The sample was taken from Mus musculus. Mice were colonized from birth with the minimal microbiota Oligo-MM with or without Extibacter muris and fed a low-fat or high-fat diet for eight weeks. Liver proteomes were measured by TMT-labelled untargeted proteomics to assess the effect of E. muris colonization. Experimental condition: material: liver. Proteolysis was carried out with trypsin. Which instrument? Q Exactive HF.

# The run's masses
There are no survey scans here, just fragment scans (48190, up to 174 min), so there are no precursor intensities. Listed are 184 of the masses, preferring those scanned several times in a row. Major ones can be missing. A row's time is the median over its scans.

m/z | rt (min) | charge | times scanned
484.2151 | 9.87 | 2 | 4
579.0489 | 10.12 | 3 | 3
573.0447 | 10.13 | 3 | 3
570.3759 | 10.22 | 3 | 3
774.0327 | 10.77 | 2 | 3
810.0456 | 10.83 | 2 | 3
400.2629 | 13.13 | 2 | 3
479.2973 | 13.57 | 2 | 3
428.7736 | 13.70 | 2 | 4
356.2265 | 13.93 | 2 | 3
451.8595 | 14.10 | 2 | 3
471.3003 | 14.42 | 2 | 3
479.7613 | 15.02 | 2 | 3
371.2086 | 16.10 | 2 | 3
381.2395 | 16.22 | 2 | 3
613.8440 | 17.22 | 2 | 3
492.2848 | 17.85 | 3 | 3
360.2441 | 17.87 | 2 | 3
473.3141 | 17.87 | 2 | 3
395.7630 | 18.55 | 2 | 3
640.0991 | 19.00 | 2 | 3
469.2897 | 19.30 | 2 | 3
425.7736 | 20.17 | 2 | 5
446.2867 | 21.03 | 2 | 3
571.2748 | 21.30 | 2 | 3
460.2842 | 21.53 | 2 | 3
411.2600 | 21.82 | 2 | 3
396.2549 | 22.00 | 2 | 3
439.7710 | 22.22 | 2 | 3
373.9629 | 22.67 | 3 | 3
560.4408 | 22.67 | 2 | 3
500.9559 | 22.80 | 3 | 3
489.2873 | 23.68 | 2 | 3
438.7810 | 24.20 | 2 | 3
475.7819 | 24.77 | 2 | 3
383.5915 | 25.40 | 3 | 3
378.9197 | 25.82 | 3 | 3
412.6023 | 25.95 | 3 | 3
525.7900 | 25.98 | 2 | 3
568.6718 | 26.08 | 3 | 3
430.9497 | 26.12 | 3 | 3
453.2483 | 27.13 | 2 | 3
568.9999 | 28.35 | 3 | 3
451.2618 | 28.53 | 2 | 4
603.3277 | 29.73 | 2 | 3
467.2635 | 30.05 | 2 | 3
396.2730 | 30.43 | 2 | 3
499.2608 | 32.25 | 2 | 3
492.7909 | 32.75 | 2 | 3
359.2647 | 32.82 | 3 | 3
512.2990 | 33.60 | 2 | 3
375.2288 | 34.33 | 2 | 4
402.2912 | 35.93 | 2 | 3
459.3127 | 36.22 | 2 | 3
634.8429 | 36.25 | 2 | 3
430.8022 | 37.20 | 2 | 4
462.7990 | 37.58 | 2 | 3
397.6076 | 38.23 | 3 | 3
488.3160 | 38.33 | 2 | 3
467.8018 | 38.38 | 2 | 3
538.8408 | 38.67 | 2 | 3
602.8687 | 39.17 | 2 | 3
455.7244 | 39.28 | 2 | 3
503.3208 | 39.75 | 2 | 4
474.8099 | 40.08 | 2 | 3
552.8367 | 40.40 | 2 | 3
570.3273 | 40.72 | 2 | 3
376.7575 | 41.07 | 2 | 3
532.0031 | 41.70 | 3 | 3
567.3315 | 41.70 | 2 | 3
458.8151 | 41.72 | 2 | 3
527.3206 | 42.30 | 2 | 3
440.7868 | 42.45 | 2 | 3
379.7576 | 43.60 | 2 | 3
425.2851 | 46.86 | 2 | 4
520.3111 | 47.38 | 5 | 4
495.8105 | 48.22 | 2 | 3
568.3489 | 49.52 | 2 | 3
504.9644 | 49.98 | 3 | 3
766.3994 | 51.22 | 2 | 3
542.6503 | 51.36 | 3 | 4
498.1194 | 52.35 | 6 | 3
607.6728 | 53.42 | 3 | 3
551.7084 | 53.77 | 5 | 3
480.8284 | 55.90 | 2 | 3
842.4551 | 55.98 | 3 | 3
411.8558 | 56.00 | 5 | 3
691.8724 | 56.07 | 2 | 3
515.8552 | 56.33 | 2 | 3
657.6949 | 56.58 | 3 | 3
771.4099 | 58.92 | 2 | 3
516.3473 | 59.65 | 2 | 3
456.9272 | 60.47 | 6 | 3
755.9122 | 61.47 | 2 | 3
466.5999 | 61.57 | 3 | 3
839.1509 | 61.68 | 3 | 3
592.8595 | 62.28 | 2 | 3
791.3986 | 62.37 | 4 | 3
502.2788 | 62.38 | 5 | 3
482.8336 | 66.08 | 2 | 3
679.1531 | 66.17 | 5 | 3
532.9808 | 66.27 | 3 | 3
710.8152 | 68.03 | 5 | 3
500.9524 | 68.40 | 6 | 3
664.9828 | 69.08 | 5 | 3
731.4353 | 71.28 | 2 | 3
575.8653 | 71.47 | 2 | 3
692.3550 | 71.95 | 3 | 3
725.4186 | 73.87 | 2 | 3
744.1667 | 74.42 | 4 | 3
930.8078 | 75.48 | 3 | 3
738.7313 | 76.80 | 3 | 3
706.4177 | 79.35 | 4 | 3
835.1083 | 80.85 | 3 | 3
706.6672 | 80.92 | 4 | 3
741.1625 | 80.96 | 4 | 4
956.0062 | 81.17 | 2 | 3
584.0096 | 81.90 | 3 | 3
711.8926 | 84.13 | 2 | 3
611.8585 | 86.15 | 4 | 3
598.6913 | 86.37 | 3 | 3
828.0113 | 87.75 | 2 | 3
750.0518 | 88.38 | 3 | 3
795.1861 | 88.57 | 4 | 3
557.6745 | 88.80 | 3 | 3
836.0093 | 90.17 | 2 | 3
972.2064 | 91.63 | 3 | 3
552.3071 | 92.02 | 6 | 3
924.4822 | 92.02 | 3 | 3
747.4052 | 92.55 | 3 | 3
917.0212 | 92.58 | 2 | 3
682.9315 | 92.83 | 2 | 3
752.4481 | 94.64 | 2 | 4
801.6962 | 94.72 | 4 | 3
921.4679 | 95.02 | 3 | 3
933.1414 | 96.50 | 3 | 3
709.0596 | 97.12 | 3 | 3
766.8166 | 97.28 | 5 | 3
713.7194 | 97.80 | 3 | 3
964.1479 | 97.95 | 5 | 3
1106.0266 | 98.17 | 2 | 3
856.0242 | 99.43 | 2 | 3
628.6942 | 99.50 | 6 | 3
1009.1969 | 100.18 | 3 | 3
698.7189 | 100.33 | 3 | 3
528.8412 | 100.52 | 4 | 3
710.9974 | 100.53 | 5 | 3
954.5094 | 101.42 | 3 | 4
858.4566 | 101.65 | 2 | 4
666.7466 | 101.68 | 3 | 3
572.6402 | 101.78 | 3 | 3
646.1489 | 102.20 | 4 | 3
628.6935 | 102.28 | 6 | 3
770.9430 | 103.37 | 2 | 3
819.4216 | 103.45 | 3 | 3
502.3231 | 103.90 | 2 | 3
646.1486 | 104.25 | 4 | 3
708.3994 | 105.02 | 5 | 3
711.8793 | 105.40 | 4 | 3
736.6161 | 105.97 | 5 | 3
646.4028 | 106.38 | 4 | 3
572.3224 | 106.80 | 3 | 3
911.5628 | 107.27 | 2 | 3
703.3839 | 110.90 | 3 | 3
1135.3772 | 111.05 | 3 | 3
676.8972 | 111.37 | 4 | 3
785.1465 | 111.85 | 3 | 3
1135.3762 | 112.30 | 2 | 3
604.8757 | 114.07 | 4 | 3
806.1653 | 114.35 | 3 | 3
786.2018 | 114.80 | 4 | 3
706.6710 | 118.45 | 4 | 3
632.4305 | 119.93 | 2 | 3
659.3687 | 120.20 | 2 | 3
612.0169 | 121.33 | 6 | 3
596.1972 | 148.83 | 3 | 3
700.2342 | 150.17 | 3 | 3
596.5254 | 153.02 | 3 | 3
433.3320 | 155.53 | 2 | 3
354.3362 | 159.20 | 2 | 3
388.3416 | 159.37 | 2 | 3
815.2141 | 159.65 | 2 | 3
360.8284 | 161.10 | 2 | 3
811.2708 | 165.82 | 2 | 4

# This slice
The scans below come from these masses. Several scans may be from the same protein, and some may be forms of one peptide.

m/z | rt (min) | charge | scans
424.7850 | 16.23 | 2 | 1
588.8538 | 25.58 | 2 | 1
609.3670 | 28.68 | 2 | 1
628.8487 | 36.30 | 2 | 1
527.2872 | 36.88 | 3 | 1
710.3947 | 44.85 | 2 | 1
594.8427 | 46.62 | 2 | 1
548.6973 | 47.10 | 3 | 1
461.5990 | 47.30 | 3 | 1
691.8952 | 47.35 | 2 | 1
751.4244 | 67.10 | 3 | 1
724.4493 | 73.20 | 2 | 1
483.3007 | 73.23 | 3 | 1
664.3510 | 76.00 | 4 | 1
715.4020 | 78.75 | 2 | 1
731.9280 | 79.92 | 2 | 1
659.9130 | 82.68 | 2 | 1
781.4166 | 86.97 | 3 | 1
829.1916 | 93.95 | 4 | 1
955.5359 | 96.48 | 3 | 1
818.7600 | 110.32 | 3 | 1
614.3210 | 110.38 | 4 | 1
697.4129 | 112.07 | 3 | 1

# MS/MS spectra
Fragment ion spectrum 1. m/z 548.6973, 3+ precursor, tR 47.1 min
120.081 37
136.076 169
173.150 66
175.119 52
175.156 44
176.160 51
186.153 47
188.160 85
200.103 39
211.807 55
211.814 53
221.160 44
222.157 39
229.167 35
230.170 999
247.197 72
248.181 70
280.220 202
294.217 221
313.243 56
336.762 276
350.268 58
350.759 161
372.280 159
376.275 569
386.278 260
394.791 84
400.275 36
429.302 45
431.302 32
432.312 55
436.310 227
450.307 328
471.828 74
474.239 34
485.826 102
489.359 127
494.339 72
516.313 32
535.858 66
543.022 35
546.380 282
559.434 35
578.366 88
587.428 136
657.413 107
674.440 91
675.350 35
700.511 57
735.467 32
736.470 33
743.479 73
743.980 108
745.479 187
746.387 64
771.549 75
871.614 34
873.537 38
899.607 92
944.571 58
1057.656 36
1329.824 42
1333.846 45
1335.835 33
Marked peaks: [(376.275, "y1 +K[+229.1629]"), (489.359, "y2 +L"), (546.380, "y3 +G"), (674.440, "y4 +Q"), (745.479, "y5 +A"), (873.537, "y6 +Q"), (944.571, "y7 +A"), (1057.656, "y8 +I"), (587.428, "b1 +[+229.1629]-K[+229.1629]"), (294.217, "b1++"), (700.511, "b2 +I"), (350.759, "b2++"), (771.549, "b3 +A"), (386.278, "b3++"), (899.607, "b4 +Q"), (450.307, "b4++"), (485.826, "b5++ +A"), (578.366, "b7++ +QG"), (657.413, "y4-NH3"), (559.434, "a1"), (871.614, "a4"), (543.022, "parent-NH3+++"), (200.103, "int(AQ)"), (230.170, "tag ion")]
Putative peptide: [+229.1629]-K[+229.1629]IAQAQGLK[+229.1629] (confidence 99%)

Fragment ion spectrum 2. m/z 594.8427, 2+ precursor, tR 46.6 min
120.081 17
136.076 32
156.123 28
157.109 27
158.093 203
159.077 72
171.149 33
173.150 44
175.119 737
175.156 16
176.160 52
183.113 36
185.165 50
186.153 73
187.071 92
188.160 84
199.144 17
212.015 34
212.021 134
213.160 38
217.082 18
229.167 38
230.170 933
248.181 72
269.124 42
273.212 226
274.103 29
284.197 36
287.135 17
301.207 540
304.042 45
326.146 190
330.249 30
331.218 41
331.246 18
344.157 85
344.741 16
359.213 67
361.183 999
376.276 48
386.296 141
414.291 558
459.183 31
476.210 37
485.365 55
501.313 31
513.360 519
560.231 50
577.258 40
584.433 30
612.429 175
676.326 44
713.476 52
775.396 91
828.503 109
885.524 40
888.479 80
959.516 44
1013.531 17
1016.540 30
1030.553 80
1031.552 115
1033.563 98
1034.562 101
Marked peaks: [(175.119, "y1 +R"), (361.183, "y3 +GE"), (476.210, "y4 +D"), (577.258, "y5 +T"), (676.326, "y6 +V"), (775.396, "y7 +V"), (888.479, "y8 +I"), (301.207, "b1 +[+229.1629]-A"), (414.291, "b2 +I"), (513.360, "b3 +V"), (612.429, "b4 +V"), (713.476, "b5 +T"), (828.503, "b6 +D"), (885.524, "b7 +G"), (157.109, "y1-H2O"), (158.093, "y1-NH3"), (287.135, "y2-NH3"), (344.157, "y3-NH3"), (459.183, "y4-NH3"), (560.231, "y5-NH3"), (273.212, "a1"), (386.296, "a2"), (485.365, "a3"), (584.433, "a4"), (159.077, "int(GE-CO)"), (171.149, "int(VV-CO)"), (185.165, "int(IV-CO)"), (187.071, "int(GE)"), (199.144, "int(VV)"), (213.160, "int(IV)"), (217.082, "int(TD)"), (274.103, "int(TDG)"), (230.170, "tag ion")]
Putative peptide: [+229.1629]-AIVVTDGER (confidence 99%)

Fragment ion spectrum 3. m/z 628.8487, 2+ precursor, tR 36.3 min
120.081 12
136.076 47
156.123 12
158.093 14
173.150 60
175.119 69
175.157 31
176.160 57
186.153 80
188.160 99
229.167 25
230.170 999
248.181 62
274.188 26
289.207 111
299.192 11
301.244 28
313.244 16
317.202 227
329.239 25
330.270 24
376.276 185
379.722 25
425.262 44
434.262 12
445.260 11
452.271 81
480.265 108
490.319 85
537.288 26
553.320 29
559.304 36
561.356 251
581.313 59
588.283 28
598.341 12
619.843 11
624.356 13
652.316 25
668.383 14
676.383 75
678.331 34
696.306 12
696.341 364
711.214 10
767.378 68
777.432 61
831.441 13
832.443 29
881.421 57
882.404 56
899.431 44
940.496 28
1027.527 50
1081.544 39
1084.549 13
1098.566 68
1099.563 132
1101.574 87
Marked peaks: [(376.276, "y1 +K[+229.1629]"), (490.319, "y2 +N"), (561.356, "y3 +A"), (676.383, "y4 +D"), (777.432, "y5 +T"), (940.496, "y6 +Y"), (317.202, "b1 +[+229.1629]-S"), (480.265, "b2 +Y"), (581.313, "b3 +T"), (696.341, "b4 +D"), (767.378, "b5 +A"), (881.421, "b6 +N"), (678.331, "b4-H2O"), (289.207, "a1"), (452.271, "a2"), (553.320, "a3"), (619.843, "parent-H2O++"), (136.076, "imm. Y"), (230.170, "tag ion")]
Putative peptide: [+229.1629]-SYTDANK[+229.1629] (confidence 99%)

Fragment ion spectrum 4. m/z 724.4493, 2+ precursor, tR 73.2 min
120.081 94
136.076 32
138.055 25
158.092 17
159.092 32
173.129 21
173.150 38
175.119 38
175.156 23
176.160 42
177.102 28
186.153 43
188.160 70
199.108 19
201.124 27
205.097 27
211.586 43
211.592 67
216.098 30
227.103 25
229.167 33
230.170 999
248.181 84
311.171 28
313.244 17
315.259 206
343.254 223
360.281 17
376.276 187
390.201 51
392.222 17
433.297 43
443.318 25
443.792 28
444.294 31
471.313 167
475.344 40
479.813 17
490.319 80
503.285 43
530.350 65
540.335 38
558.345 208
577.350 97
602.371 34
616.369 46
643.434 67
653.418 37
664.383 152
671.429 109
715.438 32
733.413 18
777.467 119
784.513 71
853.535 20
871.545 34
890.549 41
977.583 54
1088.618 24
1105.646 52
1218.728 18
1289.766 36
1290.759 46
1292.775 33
Marked peaks: [(376.276, "y1 +K[+229.1629]"), (433.297, "y2 +G"), (490.319, "y3 +G"), (577.350, "y4 +S"), (664.383, "y5 +S"), (777.467, "y6 +L"), (890.549, "y7 +I"), (977.583, "y8 +S"), (1105.646, "y9 +Q"), (343.254, "b1 +[+229.1629]-I"), (471.313, "b2 +Q"), (558.345, "b3 +S"), (671.429, "b4 +I"), (784.513, "b5 +L"), (871.545, "b6 +S"), (1088.618, "y9-NH3"), (540.335, "b3-H2O"), (653.418, "b4-H2O"), (853.535, "b6-H2O"), (315.259, "a1"), (443.318, "a2"), (530.350, "a3"), (643.434, "a4"), (715.438, "parent-H2O++"), (173.129, "int(SI-CO)"), (201.124, "int(SI)"), (216.098, "int(QS)"), (230.170, "tag ion")]
Putative peptide: [+229.1629]-IQSILSSGGK[+229.1629] (confidence 99%)

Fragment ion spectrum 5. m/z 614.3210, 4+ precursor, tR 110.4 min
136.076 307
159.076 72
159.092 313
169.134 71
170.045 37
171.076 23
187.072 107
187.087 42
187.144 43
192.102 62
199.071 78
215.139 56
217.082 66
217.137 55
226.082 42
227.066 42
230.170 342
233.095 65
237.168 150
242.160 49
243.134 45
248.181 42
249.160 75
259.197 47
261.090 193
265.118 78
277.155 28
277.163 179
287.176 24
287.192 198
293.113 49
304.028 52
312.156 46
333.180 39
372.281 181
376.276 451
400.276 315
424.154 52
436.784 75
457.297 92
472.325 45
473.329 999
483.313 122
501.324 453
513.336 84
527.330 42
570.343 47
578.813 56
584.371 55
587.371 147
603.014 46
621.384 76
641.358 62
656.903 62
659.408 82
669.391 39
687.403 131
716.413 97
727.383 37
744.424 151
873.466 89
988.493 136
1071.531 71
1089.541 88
Marked peaks: [(376.276, "y1 +K[+229.1629]"), (473.329, "y2 +P"), (237.168, "y2++"), (587.371, "y3 +N"), (716.413, "y4 +E"), (287.192, "b1 +[+229.1629]-G"), (400.276, "b2 +I"), (501.324, "b3 +T"), (687.403, "b4 +W"), (744.424, "b5 +G"), (873.466, "b6 +E"), (988.493, "b7 +D"), (1089.541, "b8 +T"), (570.343, "y3-NH3"), (483.313, "b3-H2O"), (669.391, "b4-H2O"), (1071.531, "b8-H2O"), (259.197, "a1"), (372.281, "a2"), (659.408, "a4"), (159.076, "int(GE-CO)"), (187.072, "int(GE)"), (187.144, "int(IT-CO)"), (199.071, "int(DT-H2O)"), (215.139, "int(IT)"), (217.082, "int(DT)"), (233.095, "int(ME-CO)"), (243.134, "int(LE)"), (249.160, "int(YL-CO)"), (261.090, "int(ME)"), (265.118, "int(EY-CO)"), (277.155, "int(YL)"), (293.113, "int(EY)"), (424.154, "int(MEY)"), (136.076, "imm. Y"), (159.092, "imm. W"), (230.170, "tag ion")]
Putative peptide: [+229.1629]-GITWGEDTLMEYLENPK[+229.1629] (confidence 99%)

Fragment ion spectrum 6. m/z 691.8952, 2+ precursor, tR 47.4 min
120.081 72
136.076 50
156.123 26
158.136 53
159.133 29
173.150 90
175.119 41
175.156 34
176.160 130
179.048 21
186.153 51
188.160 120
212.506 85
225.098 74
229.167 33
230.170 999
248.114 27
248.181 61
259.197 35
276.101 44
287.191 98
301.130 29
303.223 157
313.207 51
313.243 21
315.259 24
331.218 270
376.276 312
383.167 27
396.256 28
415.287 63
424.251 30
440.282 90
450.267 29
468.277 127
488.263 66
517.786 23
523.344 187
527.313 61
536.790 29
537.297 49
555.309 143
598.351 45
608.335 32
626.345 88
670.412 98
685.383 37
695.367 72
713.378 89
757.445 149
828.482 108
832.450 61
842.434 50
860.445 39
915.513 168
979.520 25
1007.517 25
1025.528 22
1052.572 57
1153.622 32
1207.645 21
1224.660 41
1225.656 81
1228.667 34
Marked peaks: [(376.276, "y1 +K[+229.1629]"), (523.344, "y2 +F"), (670.412, "y3 +F"), (757.445, "y4 +S"), (828.482, "y5 +A"), (915.513, "y6 +S"), (1052.572, "y7 +H"), (331.218, "b1 +[+229.1629]-T"), (468.277, "b2 +H"), (555.309, "b3 +S"), (626.345, "b4 +A"), (713.378, "b5 +S"), (860.445, "b6 +F"), (1007.517, "b7 +F"), (517.786, "y7-H2O++"), (450.267, "b2-H2O"), (537.297, "b3-H2O"), (608.335, "b4-H2O"), (695.367, "b5-H2O"), (842.434, "b6-H2O"), (303.223, "a1"), (440.282, "a2"), (527.313, "a3"), (598.351, "a4"), (685.383, "a5"), (832.450, "a6"), (979.520, "a7"), (225.098, "int(HS)"), (383.167, "int(HSAS)"), (120.081, "imm. F"), (230.170, "tag ion")]
Putative peptide: [+229.1629]-THSASFFK[+229.1629] (confidence 99%)

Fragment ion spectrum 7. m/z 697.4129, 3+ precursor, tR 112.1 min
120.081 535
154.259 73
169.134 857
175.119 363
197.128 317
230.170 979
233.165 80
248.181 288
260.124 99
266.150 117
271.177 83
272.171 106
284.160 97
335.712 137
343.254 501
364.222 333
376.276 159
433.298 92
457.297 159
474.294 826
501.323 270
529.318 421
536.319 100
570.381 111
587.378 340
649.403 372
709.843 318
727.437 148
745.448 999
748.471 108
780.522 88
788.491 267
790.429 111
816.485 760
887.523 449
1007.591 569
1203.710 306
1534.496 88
Marked peaks: [(175.119, "y1 +R"), (536.319, "y4 +TFL"), (649.403, "y5 +L"), (748.471, "y6 +V"), (1007.591, "y9 +SAT"), (1203.710, "y11 +PV"), (343.254, "b1 +[+229.1629]-L"), (474.294, "b2 +M"), (587.378, "b3 +I"), (745.448, "b5 +TG"), (816.485, "b6 +A"), (887.523, "b7 +A"), (271.177, "y2-NH3"), (727.437, "b5-H2O"), (788.491, "a6"), (169.134, "int(PV-CO)"), (197.128, "int(PV)"), (260.124, "int(SAT)"), (266.150, "int(PVS-H2O)"), (284.160, "int(PVS)"), (120.081, "imm. F"), (230.170, "tag ion")]
Putative peptide: [+229.1629]-LMITGAAPVSATVLTFLR (confidence 99%)

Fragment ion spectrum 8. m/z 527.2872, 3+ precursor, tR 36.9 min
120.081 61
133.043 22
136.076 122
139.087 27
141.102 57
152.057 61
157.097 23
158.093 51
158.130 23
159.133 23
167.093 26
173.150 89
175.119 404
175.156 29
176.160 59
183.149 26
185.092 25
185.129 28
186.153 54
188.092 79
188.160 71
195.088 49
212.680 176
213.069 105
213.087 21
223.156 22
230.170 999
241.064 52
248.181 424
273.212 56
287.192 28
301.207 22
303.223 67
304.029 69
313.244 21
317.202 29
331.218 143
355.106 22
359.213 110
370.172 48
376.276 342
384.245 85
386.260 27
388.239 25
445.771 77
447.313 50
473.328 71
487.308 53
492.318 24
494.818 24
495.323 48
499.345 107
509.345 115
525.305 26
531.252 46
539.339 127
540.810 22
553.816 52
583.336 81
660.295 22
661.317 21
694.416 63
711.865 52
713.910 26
Marked peaks: [(175.119, "y1 +R"), (531.252, "y5"), (660.295, "y6 +E"), (287.192, "b1 +[+229.1629]-G"), (525.305, "b5++"), (553.816, "b6++ +G"), (158.093, "y1-NH3"), (370.172, "y3-NH3"), (120.081, "imm. F"), (230.170, "tag ion")]
Putative peptide: [+229.1629]-GFK[+229.1629]EEGSPDR (confidence 90%)

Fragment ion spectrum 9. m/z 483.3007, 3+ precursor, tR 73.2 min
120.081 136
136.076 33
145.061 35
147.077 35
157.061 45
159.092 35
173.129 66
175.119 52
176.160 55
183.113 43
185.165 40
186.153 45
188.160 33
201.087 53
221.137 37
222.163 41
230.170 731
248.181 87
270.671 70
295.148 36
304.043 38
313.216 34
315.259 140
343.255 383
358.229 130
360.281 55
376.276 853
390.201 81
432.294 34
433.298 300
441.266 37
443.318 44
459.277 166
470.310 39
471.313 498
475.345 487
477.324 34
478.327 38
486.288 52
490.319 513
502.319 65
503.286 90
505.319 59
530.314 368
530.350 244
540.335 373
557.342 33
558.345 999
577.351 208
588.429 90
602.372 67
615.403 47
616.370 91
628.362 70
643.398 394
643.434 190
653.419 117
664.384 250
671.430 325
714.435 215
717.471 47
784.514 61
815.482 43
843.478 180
Same neutral mass as scan 4, in a different charge state and at about the same time. Recurring here: that scan's b3, b4, b5, y1, y2, y3, y4 and y5.
Marked peaks: [(376.276, "y1 +K[+229.1629]"), (433.298, "y2 +G"), (490.319, "y3 +G"), (577.351, "y4 +S"), (664.384, "y5 +S"), (343.255, "b1 +[+229.1629]-I"), (471.313, "b2 +Q"), (558.345, "b3 +S"), (671.430, "b4 +I"), (784.514, "b5 +L"), (540.335, "b3-H2O"), (653.419, "b4-H2O"), (315.259, "a1"), (443.318, "a2"), (530.350, "a3"), (643.434, "a4"), (145.061, "int(SG)"), (230.170, "tag ion")]
Putative peptide: [+229.1629]-IQSILSSGGK[+229.1629] (confidence 99%)

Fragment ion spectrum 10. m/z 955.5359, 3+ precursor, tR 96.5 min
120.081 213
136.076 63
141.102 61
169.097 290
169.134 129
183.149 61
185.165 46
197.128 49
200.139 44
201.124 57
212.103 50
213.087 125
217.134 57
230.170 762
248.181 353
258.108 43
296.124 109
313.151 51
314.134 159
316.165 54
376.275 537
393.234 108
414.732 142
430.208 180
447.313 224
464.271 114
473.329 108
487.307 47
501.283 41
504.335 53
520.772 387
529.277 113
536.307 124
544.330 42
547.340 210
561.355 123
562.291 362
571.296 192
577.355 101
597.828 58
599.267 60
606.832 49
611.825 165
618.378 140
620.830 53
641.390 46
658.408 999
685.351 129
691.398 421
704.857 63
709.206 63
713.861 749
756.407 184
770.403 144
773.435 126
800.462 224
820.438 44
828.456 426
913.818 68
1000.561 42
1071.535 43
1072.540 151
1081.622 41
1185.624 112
Marked peaks: [(376.275, "y1 +K[+229.1629]"), (447.313, "y2 +A"), (561.355, "y3 +N"), (658.408, "y4 +P"), (773.435, "y5 +D"), (1000.561, "y7 +NI"), (393.234, "b1 +[+229.1629]-Y"), (464.271, "b2 +A"), (577.355, "b3 +L"), (691.398, "b4 +N"), (828.456, "b5 +H"), (414.732, "b5++"), (520.772, "b7++ +PD"), (571.296, "b8++ +T"), (620.830, "b9++ +V"), (685.351, "b10++ +E"), (713.861, "b11++ +G"), (770.403, "b12++ +L"), (544.330, "y3-NH3"), (756.407, "y5-NH3"), (562.291, "b8-H2O++"), (611.825, "b9-H2O++"), (704.857, "b11-H2O++"), (800.462, "a5"), (201.124, "int(TV)"), (212.103, "int(PN)"), (213.087, "int(PD)"), (296.124, "int(PDT-H2O)"), (314.134, "int(PDT)"), (599.267, "int(PDTVEG)"), (136.076, "imm. Y"), (230.170, "tag ion")]
Putative peptide: [+229.1629]-YALNHPDTVEGLVLINIDPNAK[+229.1629] (confidence 99%)

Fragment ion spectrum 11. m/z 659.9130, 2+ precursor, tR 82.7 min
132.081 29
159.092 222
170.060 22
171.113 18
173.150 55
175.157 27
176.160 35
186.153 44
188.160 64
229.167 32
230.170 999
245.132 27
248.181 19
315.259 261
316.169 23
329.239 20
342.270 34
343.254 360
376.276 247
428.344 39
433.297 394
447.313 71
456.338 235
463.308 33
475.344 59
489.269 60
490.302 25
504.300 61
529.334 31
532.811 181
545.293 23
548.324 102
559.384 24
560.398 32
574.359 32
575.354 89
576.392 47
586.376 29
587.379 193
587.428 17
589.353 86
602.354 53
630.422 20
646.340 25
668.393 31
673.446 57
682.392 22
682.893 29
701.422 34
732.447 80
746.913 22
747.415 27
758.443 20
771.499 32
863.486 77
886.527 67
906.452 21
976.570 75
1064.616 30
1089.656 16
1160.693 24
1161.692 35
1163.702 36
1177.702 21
Marked peaks: [(376.276, "y1 +K[+229.1629]"), (463.308, "y2 +S"), (976.570, "y6"), (343.254, "b1 +[+229.1629]-I"), (529.334, "b2 +W"), (315.259, "a1"), (159.092, "imm. W"), (230.170, "tag ion")]
Putative peptide: [+229.1629]-IWLVDSK[+229.1629] (confidence 25%)
Another precursor seems to contribute: [+229.1629]-K[+229.1629]GFSEGLWEIENNPTVK[+229.1629] (4+, m/z 659.62): y2 475.344, y3 576.392, y4 673.446, b6 1064.616, b7 1177.702

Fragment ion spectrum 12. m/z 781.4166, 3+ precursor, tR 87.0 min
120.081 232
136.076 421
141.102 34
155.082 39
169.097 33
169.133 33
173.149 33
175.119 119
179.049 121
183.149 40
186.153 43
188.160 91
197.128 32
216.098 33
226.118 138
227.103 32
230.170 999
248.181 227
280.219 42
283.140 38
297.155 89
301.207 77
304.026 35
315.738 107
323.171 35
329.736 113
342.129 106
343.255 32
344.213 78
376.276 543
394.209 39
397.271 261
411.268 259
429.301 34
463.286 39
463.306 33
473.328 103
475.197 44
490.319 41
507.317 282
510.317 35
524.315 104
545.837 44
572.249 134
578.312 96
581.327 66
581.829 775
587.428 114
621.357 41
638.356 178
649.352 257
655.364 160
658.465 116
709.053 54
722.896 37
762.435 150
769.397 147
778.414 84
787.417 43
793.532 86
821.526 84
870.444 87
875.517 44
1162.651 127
Marked peaks: [(376.276, "y1 +K[+229.1629]"), (507.317, "y2 +M"), (638.356, "y3 +M"), (769.397, "y4 +M"), (870.444, "y5 +T"), (587.428, "b1 +[+229.1629]-K[+229.1629]"), (658.465, "b2 +A"), (329.736, "b2++"), (821.526, "b3 +Y"), (411.268, "b3++"), (524.315, "b5++ +PE"), (1162.651, "b6 +D"), (581.829, "b6++"), (655.364, "b7++ +F"), (787.417, "b9++ +YT"), (778.414, "b9-H2O++"), (793.532, "a3"), (227.103, "int(PE)"), (342.129, "int(PED)"), (120.081, "imm. F"), (136.076, "imm. Y"), (230.170, "tag ion")]
Putative peptide: [+229.1629]-K[+229.1629]AYPEDFYTMMMK[+229.1629] (confidence 90%)

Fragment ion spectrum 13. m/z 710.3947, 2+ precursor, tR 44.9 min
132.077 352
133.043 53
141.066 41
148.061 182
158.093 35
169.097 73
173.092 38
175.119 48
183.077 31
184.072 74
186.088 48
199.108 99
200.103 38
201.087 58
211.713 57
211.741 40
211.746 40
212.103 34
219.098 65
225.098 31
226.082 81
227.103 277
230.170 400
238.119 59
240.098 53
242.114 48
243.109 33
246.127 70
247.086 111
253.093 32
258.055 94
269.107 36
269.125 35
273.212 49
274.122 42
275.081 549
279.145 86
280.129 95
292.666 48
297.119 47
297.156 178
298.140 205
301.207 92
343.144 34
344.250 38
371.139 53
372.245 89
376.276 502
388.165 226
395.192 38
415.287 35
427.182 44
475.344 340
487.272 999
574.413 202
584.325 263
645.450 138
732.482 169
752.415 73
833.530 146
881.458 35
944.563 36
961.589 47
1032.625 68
Marked peaks: [(376.276, "y1 +K[+229.1629]"), (475.344, "y2 +V"), (574.413, "y3 +V"), (645.450, "y4 +A"), (732.482, "y5 +S"), (833.530, "y6 +T"), (961.589, "y7 +Q"), (1032.625, "y8 +A"), (275.081, "b2 +NC[+57.0215]"), (388.165, "b3 +I"), (944.563, "y7-NH3"), (258.055, "b2-NH3"), (371.139, "b3-NH3"), (247.086, "a2"), (133.043, "imm. C(cam)"), (230.170, "tag ion")]
Putative peptide: NC[+57.0215]IAQTSAVVK[+229.1629] (confidence 99%)

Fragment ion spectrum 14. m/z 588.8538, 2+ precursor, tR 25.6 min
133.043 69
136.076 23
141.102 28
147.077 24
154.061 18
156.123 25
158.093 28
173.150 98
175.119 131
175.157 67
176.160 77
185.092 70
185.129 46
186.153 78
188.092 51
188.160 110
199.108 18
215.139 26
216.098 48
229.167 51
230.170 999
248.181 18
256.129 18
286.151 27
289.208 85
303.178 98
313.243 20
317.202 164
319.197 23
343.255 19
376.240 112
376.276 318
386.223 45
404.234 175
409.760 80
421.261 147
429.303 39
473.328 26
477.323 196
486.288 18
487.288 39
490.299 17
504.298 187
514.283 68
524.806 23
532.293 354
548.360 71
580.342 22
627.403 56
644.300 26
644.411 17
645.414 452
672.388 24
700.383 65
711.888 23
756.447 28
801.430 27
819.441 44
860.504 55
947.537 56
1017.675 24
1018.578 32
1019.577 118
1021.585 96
Marked peaks: [(376.276, "y1 +K[+229.1629]"), (477.323, "y2 +T"), (548.360, "y3 +A"), (645.414, "y4 +P"), (860.504, "y6 +SQ"), (317.202, "b1 +[+229.1629]-S"), (404.234, "b2 +S"), (532.293, "b3 +Q"), (700.383, "b5 +PA"), (801.430, "b6 +T"), (627.403, "y4-H2O"), (756.447, "y5-NH3"), (386.223, "b2-H2O"), (514.283, "b3-H2O"), (289.208, "a1"), (376.240, "a2"), (504.298, "a3"), (672.388, "a5"), (580.342, "parent-NH3++"), (216.098, "int(SQ)"), (230.170, "tag ion")]
Putative peptide: [+229.1629]-SSQPATK[+229.1629] (confidence 99%)

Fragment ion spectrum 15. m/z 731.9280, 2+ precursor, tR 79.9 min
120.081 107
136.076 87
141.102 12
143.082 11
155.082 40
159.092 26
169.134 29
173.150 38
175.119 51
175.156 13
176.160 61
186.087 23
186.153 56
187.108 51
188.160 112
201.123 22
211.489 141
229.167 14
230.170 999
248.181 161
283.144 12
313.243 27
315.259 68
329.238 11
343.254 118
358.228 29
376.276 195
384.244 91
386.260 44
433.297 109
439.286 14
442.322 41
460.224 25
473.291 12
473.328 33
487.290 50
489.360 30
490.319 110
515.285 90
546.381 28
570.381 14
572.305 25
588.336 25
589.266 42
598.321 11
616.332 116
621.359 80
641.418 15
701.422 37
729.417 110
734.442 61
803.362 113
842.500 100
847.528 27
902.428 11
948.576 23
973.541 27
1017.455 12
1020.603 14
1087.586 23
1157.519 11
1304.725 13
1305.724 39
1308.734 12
Marked peaks: [(376.276, "y1 +K[+229.1629]"), (490.319, "y2 +N"), (621.359, "y3 +M"), (734.442, "y4 +L"), (847.528, "y5 +L"), (948.576, "y6 +T"), (384.244, "b2 +[+229.1629]-PG"), (515.285, "b3 +M"), (616.332, "b4 +T"), (729.417, "b5 +L"), (842.500, "b6 +L"), (973.541, "b7 +M"), (1087.586, "b8 +N"), (473.291, "y2-NH3"), (598.321, "b4-H2O"), (487.290, "a3"), (588.336, "a4"), (701.422, "a5"), (230.170, "tag ion")]
Putative peptide: [+229.1629]-PGMTLLMNK[+229.1629] (confidence 99%)

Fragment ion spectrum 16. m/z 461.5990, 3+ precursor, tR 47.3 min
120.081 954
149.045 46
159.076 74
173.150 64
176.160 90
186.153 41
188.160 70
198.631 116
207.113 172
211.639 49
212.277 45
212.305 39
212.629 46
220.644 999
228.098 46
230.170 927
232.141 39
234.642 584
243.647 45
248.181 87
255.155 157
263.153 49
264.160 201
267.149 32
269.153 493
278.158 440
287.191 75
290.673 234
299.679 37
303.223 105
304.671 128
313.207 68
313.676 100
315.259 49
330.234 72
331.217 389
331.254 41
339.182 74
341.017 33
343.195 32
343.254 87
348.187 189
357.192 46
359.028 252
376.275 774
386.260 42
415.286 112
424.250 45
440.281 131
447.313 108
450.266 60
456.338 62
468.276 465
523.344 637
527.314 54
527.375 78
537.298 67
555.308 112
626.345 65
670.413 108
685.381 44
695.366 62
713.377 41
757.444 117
Same neutral mass as scan 6, in a different charge state and at about the same time. Recurring here: scan 6's b2, b3, b4, b5, y1, y2, y3 and y4.
Marked peaks: [(376.275, "y1 +K[+229.1629]"), (523.344, "y2 +F"), (670.413, "y3 +F"), (757.444, "y4 +S"), (331.217, "b1 +[+229.1629]-T"), (468.276, "b2 +H"), (234.642, "b2++"), (555.308, "b3 +S"), (278.158, "b3++"), (626.345, "b4 +A"), (313.676, "b4++"), (713.377, "b5 +S"), (357.192, "b5++"), (450.266, "b2-H2O"), (537.298, "b3-H2O"), (269.153, "b3-H2O++"), (304.671, "b4-H2O++"), (695.366, "b5-H2O"), (348.187, "b5-H2O++"), (303.223, "a1"), (440.281, "a2"), (527.314, "a3"), (685.381, "a5"), (159.076, "int(SA)"), (120.081, "imm. F"), (230.170, "tag ion")]
Putative peptide: [+229.1629]-THSASFFK[+229.1629] (confidence 99%)

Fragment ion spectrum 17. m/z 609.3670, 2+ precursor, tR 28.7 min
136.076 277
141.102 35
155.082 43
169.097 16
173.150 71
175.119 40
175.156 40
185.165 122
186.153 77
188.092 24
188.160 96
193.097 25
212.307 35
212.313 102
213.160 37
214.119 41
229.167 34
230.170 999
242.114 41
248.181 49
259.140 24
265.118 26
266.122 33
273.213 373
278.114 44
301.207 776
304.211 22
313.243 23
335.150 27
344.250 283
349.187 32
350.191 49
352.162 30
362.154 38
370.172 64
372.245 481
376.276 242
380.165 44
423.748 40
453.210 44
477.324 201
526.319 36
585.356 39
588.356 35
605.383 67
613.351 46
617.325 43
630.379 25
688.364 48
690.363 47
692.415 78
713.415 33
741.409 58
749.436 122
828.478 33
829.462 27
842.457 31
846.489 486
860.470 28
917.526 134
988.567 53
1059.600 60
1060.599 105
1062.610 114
Marked peaks: [(376.276, "y1 +K[+229.1629]"), (477.324, "y2 +T"), (605.383, "y3 +Q"), (692.415, "y4 +S"), (749.436, "y5 +G"), (846.489, "y6 +P"), (423.748, "y6++"), (917.526, "y7 +A"), (301.207, "b1 +[+229.1629]-A"), (372.245, "b2 +A"), (526.319, "b4 +PG"), (613.351, "b5 +S"), (741.409, "b6 +Q"), (842.457, "b7 +T"), (588.356, "y3-NH3"), (828.478, "y6-H2O"), (829.462, "y6-NH3"), (273.213, "a1"), (344.250, "a2"), (585.356, "a5"), (713.415, "a6"), (141.102, "int(AP-CO)"), (155.082, "int(PG)"), (169.097, "int(AP)"), (242.114, "int(PGS)"), (370.172, "int(PGSQ)"), (230.170, "tag ion")]
Putative peptide: [+229.1629]-AAPGSQTK[+229.1629] (confidence 99%)

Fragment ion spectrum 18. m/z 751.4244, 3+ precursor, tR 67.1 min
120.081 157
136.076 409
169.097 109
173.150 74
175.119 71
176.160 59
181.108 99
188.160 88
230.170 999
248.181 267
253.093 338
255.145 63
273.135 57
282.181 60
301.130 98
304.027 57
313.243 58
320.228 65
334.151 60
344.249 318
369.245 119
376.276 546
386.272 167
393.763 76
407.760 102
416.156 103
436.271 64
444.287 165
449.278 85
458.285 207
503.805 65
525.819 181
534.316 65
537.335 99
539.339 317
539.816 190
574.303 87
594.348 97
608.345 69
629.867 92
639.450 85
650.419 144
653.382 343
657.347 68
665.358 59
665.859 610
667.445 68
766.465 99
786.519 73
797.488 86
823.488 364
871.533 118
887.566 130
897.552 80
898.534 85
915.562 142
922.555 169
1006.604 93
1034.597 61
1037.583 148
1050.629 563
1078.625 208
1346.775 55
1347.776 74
Marked peaks: [(376.276, "y1 +K[+229.1629]"), (539.339, "y2 +Y"), (653.382, "y3 +N"), (766.465, "y4 +L"), (823.488, "y5 +G"), (922.555, "y6 +V"), (1037.583, "y7 +D"), (386.272, "b1 +[+229.1629]-R"), (667.445, "b4 +PAI"), (407.760, "b5++ +F"), (915.562, "b6 +T"), (458.285, "b6++"), (1078.625, "b7 +Y"), (539.816, "b7++"), (608.345, "b8++ +H"), (665.859, "b9++ +D"), (537.335, "b3-NH3"), (650.419, "b4-NH3"), (797.488, "b5-NH3"), (897.552, "b6-H2O"), (898.534, "b6-NH3"), (449.278, "b6-H2O++"), (657.347, "b9-NH3++"), (639.450, "a4"), (887.566, "a6"), (1050.629, "a7"), (169.097, "int(PA)"), (253.093, "int(HD)"), (273.135, "int(YH-CO)"), (282.181, "int(PAI)"), (301.130, "int(YH)"), (416.156, "int(YHD)"), (120.081, "imm. F"), (136.076, "imm. Y"), (230.170, "tag ion")]
Putative peptide: [+229.1629]-RPAIFTYHDVGLNYK[+229.1629] (confidence 99%)

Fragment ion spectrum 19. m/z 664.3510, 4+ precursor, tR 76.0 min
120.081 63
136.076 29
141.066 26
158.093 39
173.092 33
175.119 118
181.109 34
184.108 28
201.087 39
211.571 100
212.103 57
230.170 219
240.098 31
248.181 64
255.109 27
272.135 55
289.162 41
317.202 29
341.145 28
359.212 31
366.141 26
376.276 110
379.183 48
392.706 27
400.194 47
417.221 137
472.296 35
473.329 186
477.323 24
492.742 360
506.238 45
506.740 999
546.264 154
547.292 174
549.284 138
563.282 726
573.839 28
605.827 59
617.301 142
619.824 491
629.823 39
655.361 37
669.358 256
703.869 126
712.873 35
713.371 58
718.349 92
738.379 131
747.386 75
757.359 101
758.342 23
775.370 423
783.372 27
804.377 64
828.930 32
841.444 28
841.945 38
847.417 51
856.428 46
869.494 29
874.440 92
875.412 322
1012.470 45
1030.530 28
Marked peaks: [(175.119, "y1 +R"), (289.162, "y2 +N"), (417.221, "y3 +Q"), (546.264, "y4 +E"), (617.301, "y5 +A"), (718.349, "y6 +T"), (775.370, "y7 +G"), (874.440, "y8 +V"), (1030.530, "y10 +GV"), (317.202, "b1 +[+229.1629]-S"), (547.292, "b3 +TE"), (804.377, "b5 +PC[+57.0215]"), (875.412, "b6 +A"), (1012.470, "b7 +H"), (506.740, "b7++"), (563.282, "b8++ +L"), (619.824, "b9++ +L"), (669.358, "b10++ +V"), (712.873, "b11++ +S"), (841.444, "b14++ +SIG"), (158.093, "y1-NH3"), (272.135, "y2-NH3"), (400.194, "y3-NH3"), (757.359, "y7-H2O"), (758.342, "y7-NH3"), (379.183, "y7-H2O++"), (856.428, "y8-H2O"), (703.869, "b11-H2O++"), (747.386, "b12-H2O++"), (847.417, "a6"), (173.092, "int(TA)"), (201.087, "int(AE)"), (230.170, "tag ion"), (713.371, "b11++ iso1"), (841.945, "b14++ iso1")]
Putative peptide: [+229.1629]-STEPC[+57.0215]AHLLVSSIGVVGTAEQNR (confidence 99%)

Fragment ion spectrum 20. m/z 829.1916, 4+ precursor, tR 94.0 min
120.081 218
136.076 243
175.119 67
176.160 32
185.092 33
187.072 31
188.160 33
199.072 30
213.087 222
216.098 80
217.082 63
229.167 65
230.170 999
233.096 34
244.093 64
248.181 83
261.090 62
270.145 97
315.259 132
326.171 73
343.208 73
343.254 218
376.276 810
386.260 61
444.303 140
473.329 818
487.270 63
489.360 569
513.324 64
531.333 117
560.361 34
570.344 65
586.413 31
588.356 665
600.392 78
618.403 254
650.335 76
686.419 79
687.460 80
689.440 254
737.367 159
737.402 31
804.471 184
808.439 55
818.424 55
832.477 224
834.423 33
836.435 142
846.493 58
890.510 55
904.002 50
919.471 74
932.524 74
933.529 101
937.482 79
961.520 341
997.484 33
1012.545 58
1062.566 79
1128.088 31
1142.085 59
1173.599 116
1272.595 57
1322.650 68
Marked peaks: [(376.276, "y1 +K[+229.1629]"), (489.360, "y2 +L"), (618.403, "y3 +E"), (689.440, "y4 +A"), (804.471, "y5 +D"), (932.524, "y6 +Q"), (343.254, "b1 +[+229.1629]-I"), (444.303, "b2 +T"), (531.333, "b3 +S"), (588.356, "b4 +G"), (832.477, "b6 +PF"), (961.520, "b7 +E"), (1173.599, "b9 +PD"), (904.002, "b12++ +LYK[+229.1629]"), (1142.085, "b16++"), (600.392, "y3-H2O"), (1062.566, "y14-NH3++"), (513.324, "b3-H2O"), (570.344, "b4-H2O"), (315.259, "a1"), (560.361, "a4"), (933.529, "a7"), (185.092, "int(PD-CO)"), (187.072, "int(DA)"), (199.072, "int(SE-H2O)"), (213.087, "int(PD)"), (216.098, "int(QD-CO)"), (217.082, "int(SE)"), (233.096, "int(EM-CO)"), (244.093, "int(QD)"), (261.090, "int(EM)"), (326.171, "int(PDL)"), (737.402, "int(YK[+229.1629]SE)"), (846.493, "int(PDLYK[+229.1629])"), (120.081, "imm. F"), (136.076, "imm. Y"), (230.170, "tag ion")]
Putative peptide: [+229.1629]-ITSGPFEPDLYK[+229.1629]SEMEVQDAELK[+229.1629] (confidence 99%)

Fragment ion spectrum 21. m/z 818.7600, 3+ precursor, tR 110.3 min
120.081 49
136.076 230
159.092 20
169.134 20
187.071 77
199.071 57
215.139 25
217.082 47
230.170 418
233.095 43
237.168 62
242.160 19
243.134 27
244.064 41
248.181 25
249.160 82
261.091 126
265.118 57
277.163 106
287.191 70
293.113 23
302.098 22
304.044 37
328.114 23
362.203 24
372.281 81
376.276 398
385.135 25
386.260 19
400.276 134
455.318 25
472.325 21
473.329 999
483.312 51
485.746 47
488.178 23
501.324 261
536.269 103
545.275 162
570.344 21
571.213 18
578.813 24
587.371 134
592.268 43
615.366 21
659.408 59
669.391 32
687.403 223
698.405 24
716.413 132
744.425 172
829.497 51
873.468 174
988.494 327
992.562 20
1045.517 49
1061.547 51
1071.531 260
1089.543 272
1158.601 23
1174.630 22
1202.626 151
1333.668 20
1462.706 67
The same neutral mass as scan 5, in a different charge state and at about the same time. Shared peaks include scan 5's b6, b7, b8, y1, y2, y2++, y3 and y4.
Marked peaks: [(376.276, "y1 +K[+229.1629]"), (473.329, "y2 +P"), (237.168, "y2++"), (587.371, "y3 +N"), (716.413, "y4 +E"), (829.497, "y5 +L"), (992.562, "y6 +Y"), (287.191, "b1 +[+229.1629]-G"), (400.276, "b2 +I"), (501.324, "b3 +T"), (687.403, "b4 +W"), (744.425, "b5 +G"), (873.468, "b6 +E"), (988.494, "b7 +D"), (1089.543, "b8 +T"), (1202.626, "b9 +L"), (1333.668, "b10 +M"), (1462.706, "b11 +E"), (455.318, "y2-H2O"), (570.344, "y3-NH3"), (698.405, "y4-H2O"), (483.312, "b3-H2O"), (669.391, "b4-H2O"), (1071.531, "b8-H2O"), (372.281, "a2"), (659.408, "a4"), (1061.547, "a8"), (1174.630, "a9"), (187.071, "int(GE)"), (199.071, "int(DT-H2O)"), (215.139, "int(IT)"), (217.082, "int(DT)"), (233.095, "int(ME-CO)"), (243.134, "int(LE)"), (261.091, "int(ME)"), (265.118, "int(EY-CO)"), (293.113, "int(EY)"), (302.098, "int(GED)"), (488.178, "int(WGED)"), (136.076, "imm. Y"), (159.092, "imm. W"), (230.170, "tag ion")]
Putative peptide: [+229.1629]-GITWGEDTLMEYLENPK[+229.1629] (confidence 99%)

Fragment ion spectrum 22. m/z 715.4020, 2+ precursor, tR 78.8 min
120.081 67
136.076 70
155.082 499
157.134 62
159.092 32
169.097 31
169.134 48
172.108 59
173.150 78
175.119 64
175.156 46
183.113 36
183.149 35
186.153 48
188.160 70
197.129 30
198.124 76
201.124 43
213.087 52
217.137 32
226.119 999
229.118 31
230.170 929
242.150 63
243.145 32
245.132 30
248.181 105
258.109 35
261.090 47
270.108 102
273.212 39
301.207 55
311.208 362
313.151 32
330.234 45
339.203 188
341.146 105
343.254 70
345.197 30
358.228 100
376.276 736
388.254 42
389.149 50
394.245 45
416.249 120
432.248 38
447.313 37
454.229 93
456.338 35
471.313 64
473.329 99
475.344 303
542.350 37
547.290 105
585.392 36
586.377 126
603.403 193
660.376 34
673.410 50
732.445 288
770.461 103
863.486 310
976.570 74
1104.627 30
Marked peaks: [(376.276, "y1 +K[+229.1629]"), (475.344, "y2 +V"), (603.403, "y3 +Q"), (732.445, "y4 +E"), (863.486, "y5 +M"), (432.248, "y5++"), (976.570, "y6 +I"), (1104.627, "y8 +GA"), (229.118, "b2 +LD"), (454.229, "b5 +PGA"), (585.392, "y3-H2O"), (586.377, "y3-NH3"), (201.124, "a2"), (226.119, "int(PGA)"), (242.150, "int(GAI)"), (270.108, "int(DPG)"), (339.203, "int(PGAI)"), (341.146, "int(DPGA)"), (389.149, "int(MEQ)"), (230.170, "tag ion")]
Putative peptide: LDPGAIMEQVK[+229.1629] (confidence 99%)

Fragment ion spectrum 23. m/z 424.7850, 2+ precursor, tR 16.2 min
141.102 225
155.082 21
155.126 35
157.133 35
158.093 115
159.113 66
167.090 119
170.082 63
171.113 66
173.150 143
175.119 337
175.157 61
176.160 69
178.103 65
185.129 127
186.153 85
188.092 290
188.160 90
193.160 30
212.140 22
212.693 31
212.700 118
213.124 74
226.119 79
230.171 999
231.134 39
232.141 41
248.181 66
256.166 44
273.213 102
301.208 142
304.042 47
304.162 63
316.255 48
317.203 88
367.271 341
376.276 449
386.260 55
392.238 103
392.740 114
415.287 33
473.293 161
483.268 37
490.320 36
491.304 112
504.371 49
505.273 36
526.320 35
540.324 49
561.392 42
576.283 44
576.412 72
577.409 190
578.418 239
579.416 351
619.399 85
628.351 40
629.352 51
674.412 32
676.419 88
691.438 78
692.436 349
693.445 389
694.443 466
Marked peaks: no assignments
Putative peptide: no peptide assigned

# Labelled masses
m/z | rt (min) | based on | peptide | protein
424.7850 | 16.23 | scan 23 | unassigned | -
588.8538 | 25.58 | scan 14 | [+229.1629]-SSQPATK[+229.1629] | Golga3
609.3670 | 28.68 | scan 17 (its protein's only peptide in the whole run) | [+229.1629]-AAPGSQTK[+229.1629] | Cfdp1 (rests on one peptide)
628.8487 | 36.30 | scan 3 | [+229.1629]-SYTDANK[+229.1629] | Cycs (or a close relative)
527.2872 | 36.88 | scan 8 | [+229.1629]-GFK[+229.1629]EEGSPDR | Golga3
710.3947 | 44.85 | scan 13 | NC[+57.0215]IAQTSAVVK[+229.1629] | Mix23
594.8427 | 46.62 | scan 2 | [+229.1629]-AIVVTDGER | Me1
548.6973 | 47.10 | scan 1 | [+229.1629]-K[+229.1629]IAQAQGLK[+229.1629] | Hint2
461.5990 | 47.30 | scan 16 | [+229.1629]-THSASFFK[+229.1629] | Ddt
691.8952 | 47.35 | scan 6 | [+229.1629]-THSASFFK[+229.1629] | Ddt
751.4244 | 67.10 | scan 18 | [+229.1629]-RPAIFTYHDVGLNYK[+229.1629] | Ndrg2
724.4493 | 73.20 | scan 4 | [+229.1629]-IQSILSSGGK[+229.1629] | Gm2a
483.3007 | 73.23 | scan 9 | [+229.1629]-IQSILSSGGK[+229.1629] | Gm2a
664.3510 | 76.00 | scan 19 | [+229.1629]-STEPC[+57.0215]AHLLVSSIGVVGTAEQNR | Ddt
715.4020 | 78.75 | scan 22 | LDPGAIMEQVK[+229.1629] | Timm13
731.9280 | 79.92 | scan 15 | [+229.1629]-PGMTLLMNK[+229.1629] | Ddt
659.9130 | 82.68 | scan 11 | [+229.1629]-IWLVDSK[+229.1629] (only a guess) | Me1, if the peptide is right
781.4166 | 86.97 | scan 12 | [+229.1629]-K[+229.1629]AYPEDFYTMMMK[+229.1629] | Pipox
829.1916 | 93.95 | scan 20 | [+229.1629]-ITSGPFEPDLYK[+229.1629]SEMEVQDAELK[+229.1629] | Pa2g4
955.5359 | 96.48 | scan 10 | [+229.1629]-YALNHPDTVEGLVLINIDPNAK[+229.1629] | Ndrg2
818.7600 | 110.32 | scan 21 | [+229.1629]-GITWGEDTLMEYLENPK[+229.1629] | Cycs
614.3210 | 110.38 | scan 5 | [+229.1629]-GITWGEDTLMEYLENPK[+229.1629] | Cycs
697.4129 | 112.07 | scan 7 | [+229.1629]-LMITGAAPVSATVLTFLR | Acsl1

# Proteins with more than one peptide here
- Scans 3, 5 and 21: 2 peptides of Cytochrome c, somatic (Cycs, P62897). These scans cover residues 48-54 and 57-73 of its 105 residues. 1 of the peptides could also come from a close relative.
- Scans 6, 15, 16 and 19: 3 peptides of D-dopachrome decarboxylase (Ddt, O35215). These scans cover residues 44-83 of its 118 residues.
- Scans 8 and 14: 2 peptides of Golgin subfamily A member 3 (Golga3, P55937). These scans cover residues 54-63 and 174-180 of its 1487 residues.
- Scans 10 and 18: 2 peptides of Protein NDRG2 (Ndrg2, Q9QYG0). These scans cover residues 62-76 and 155-176 of its 371 residues.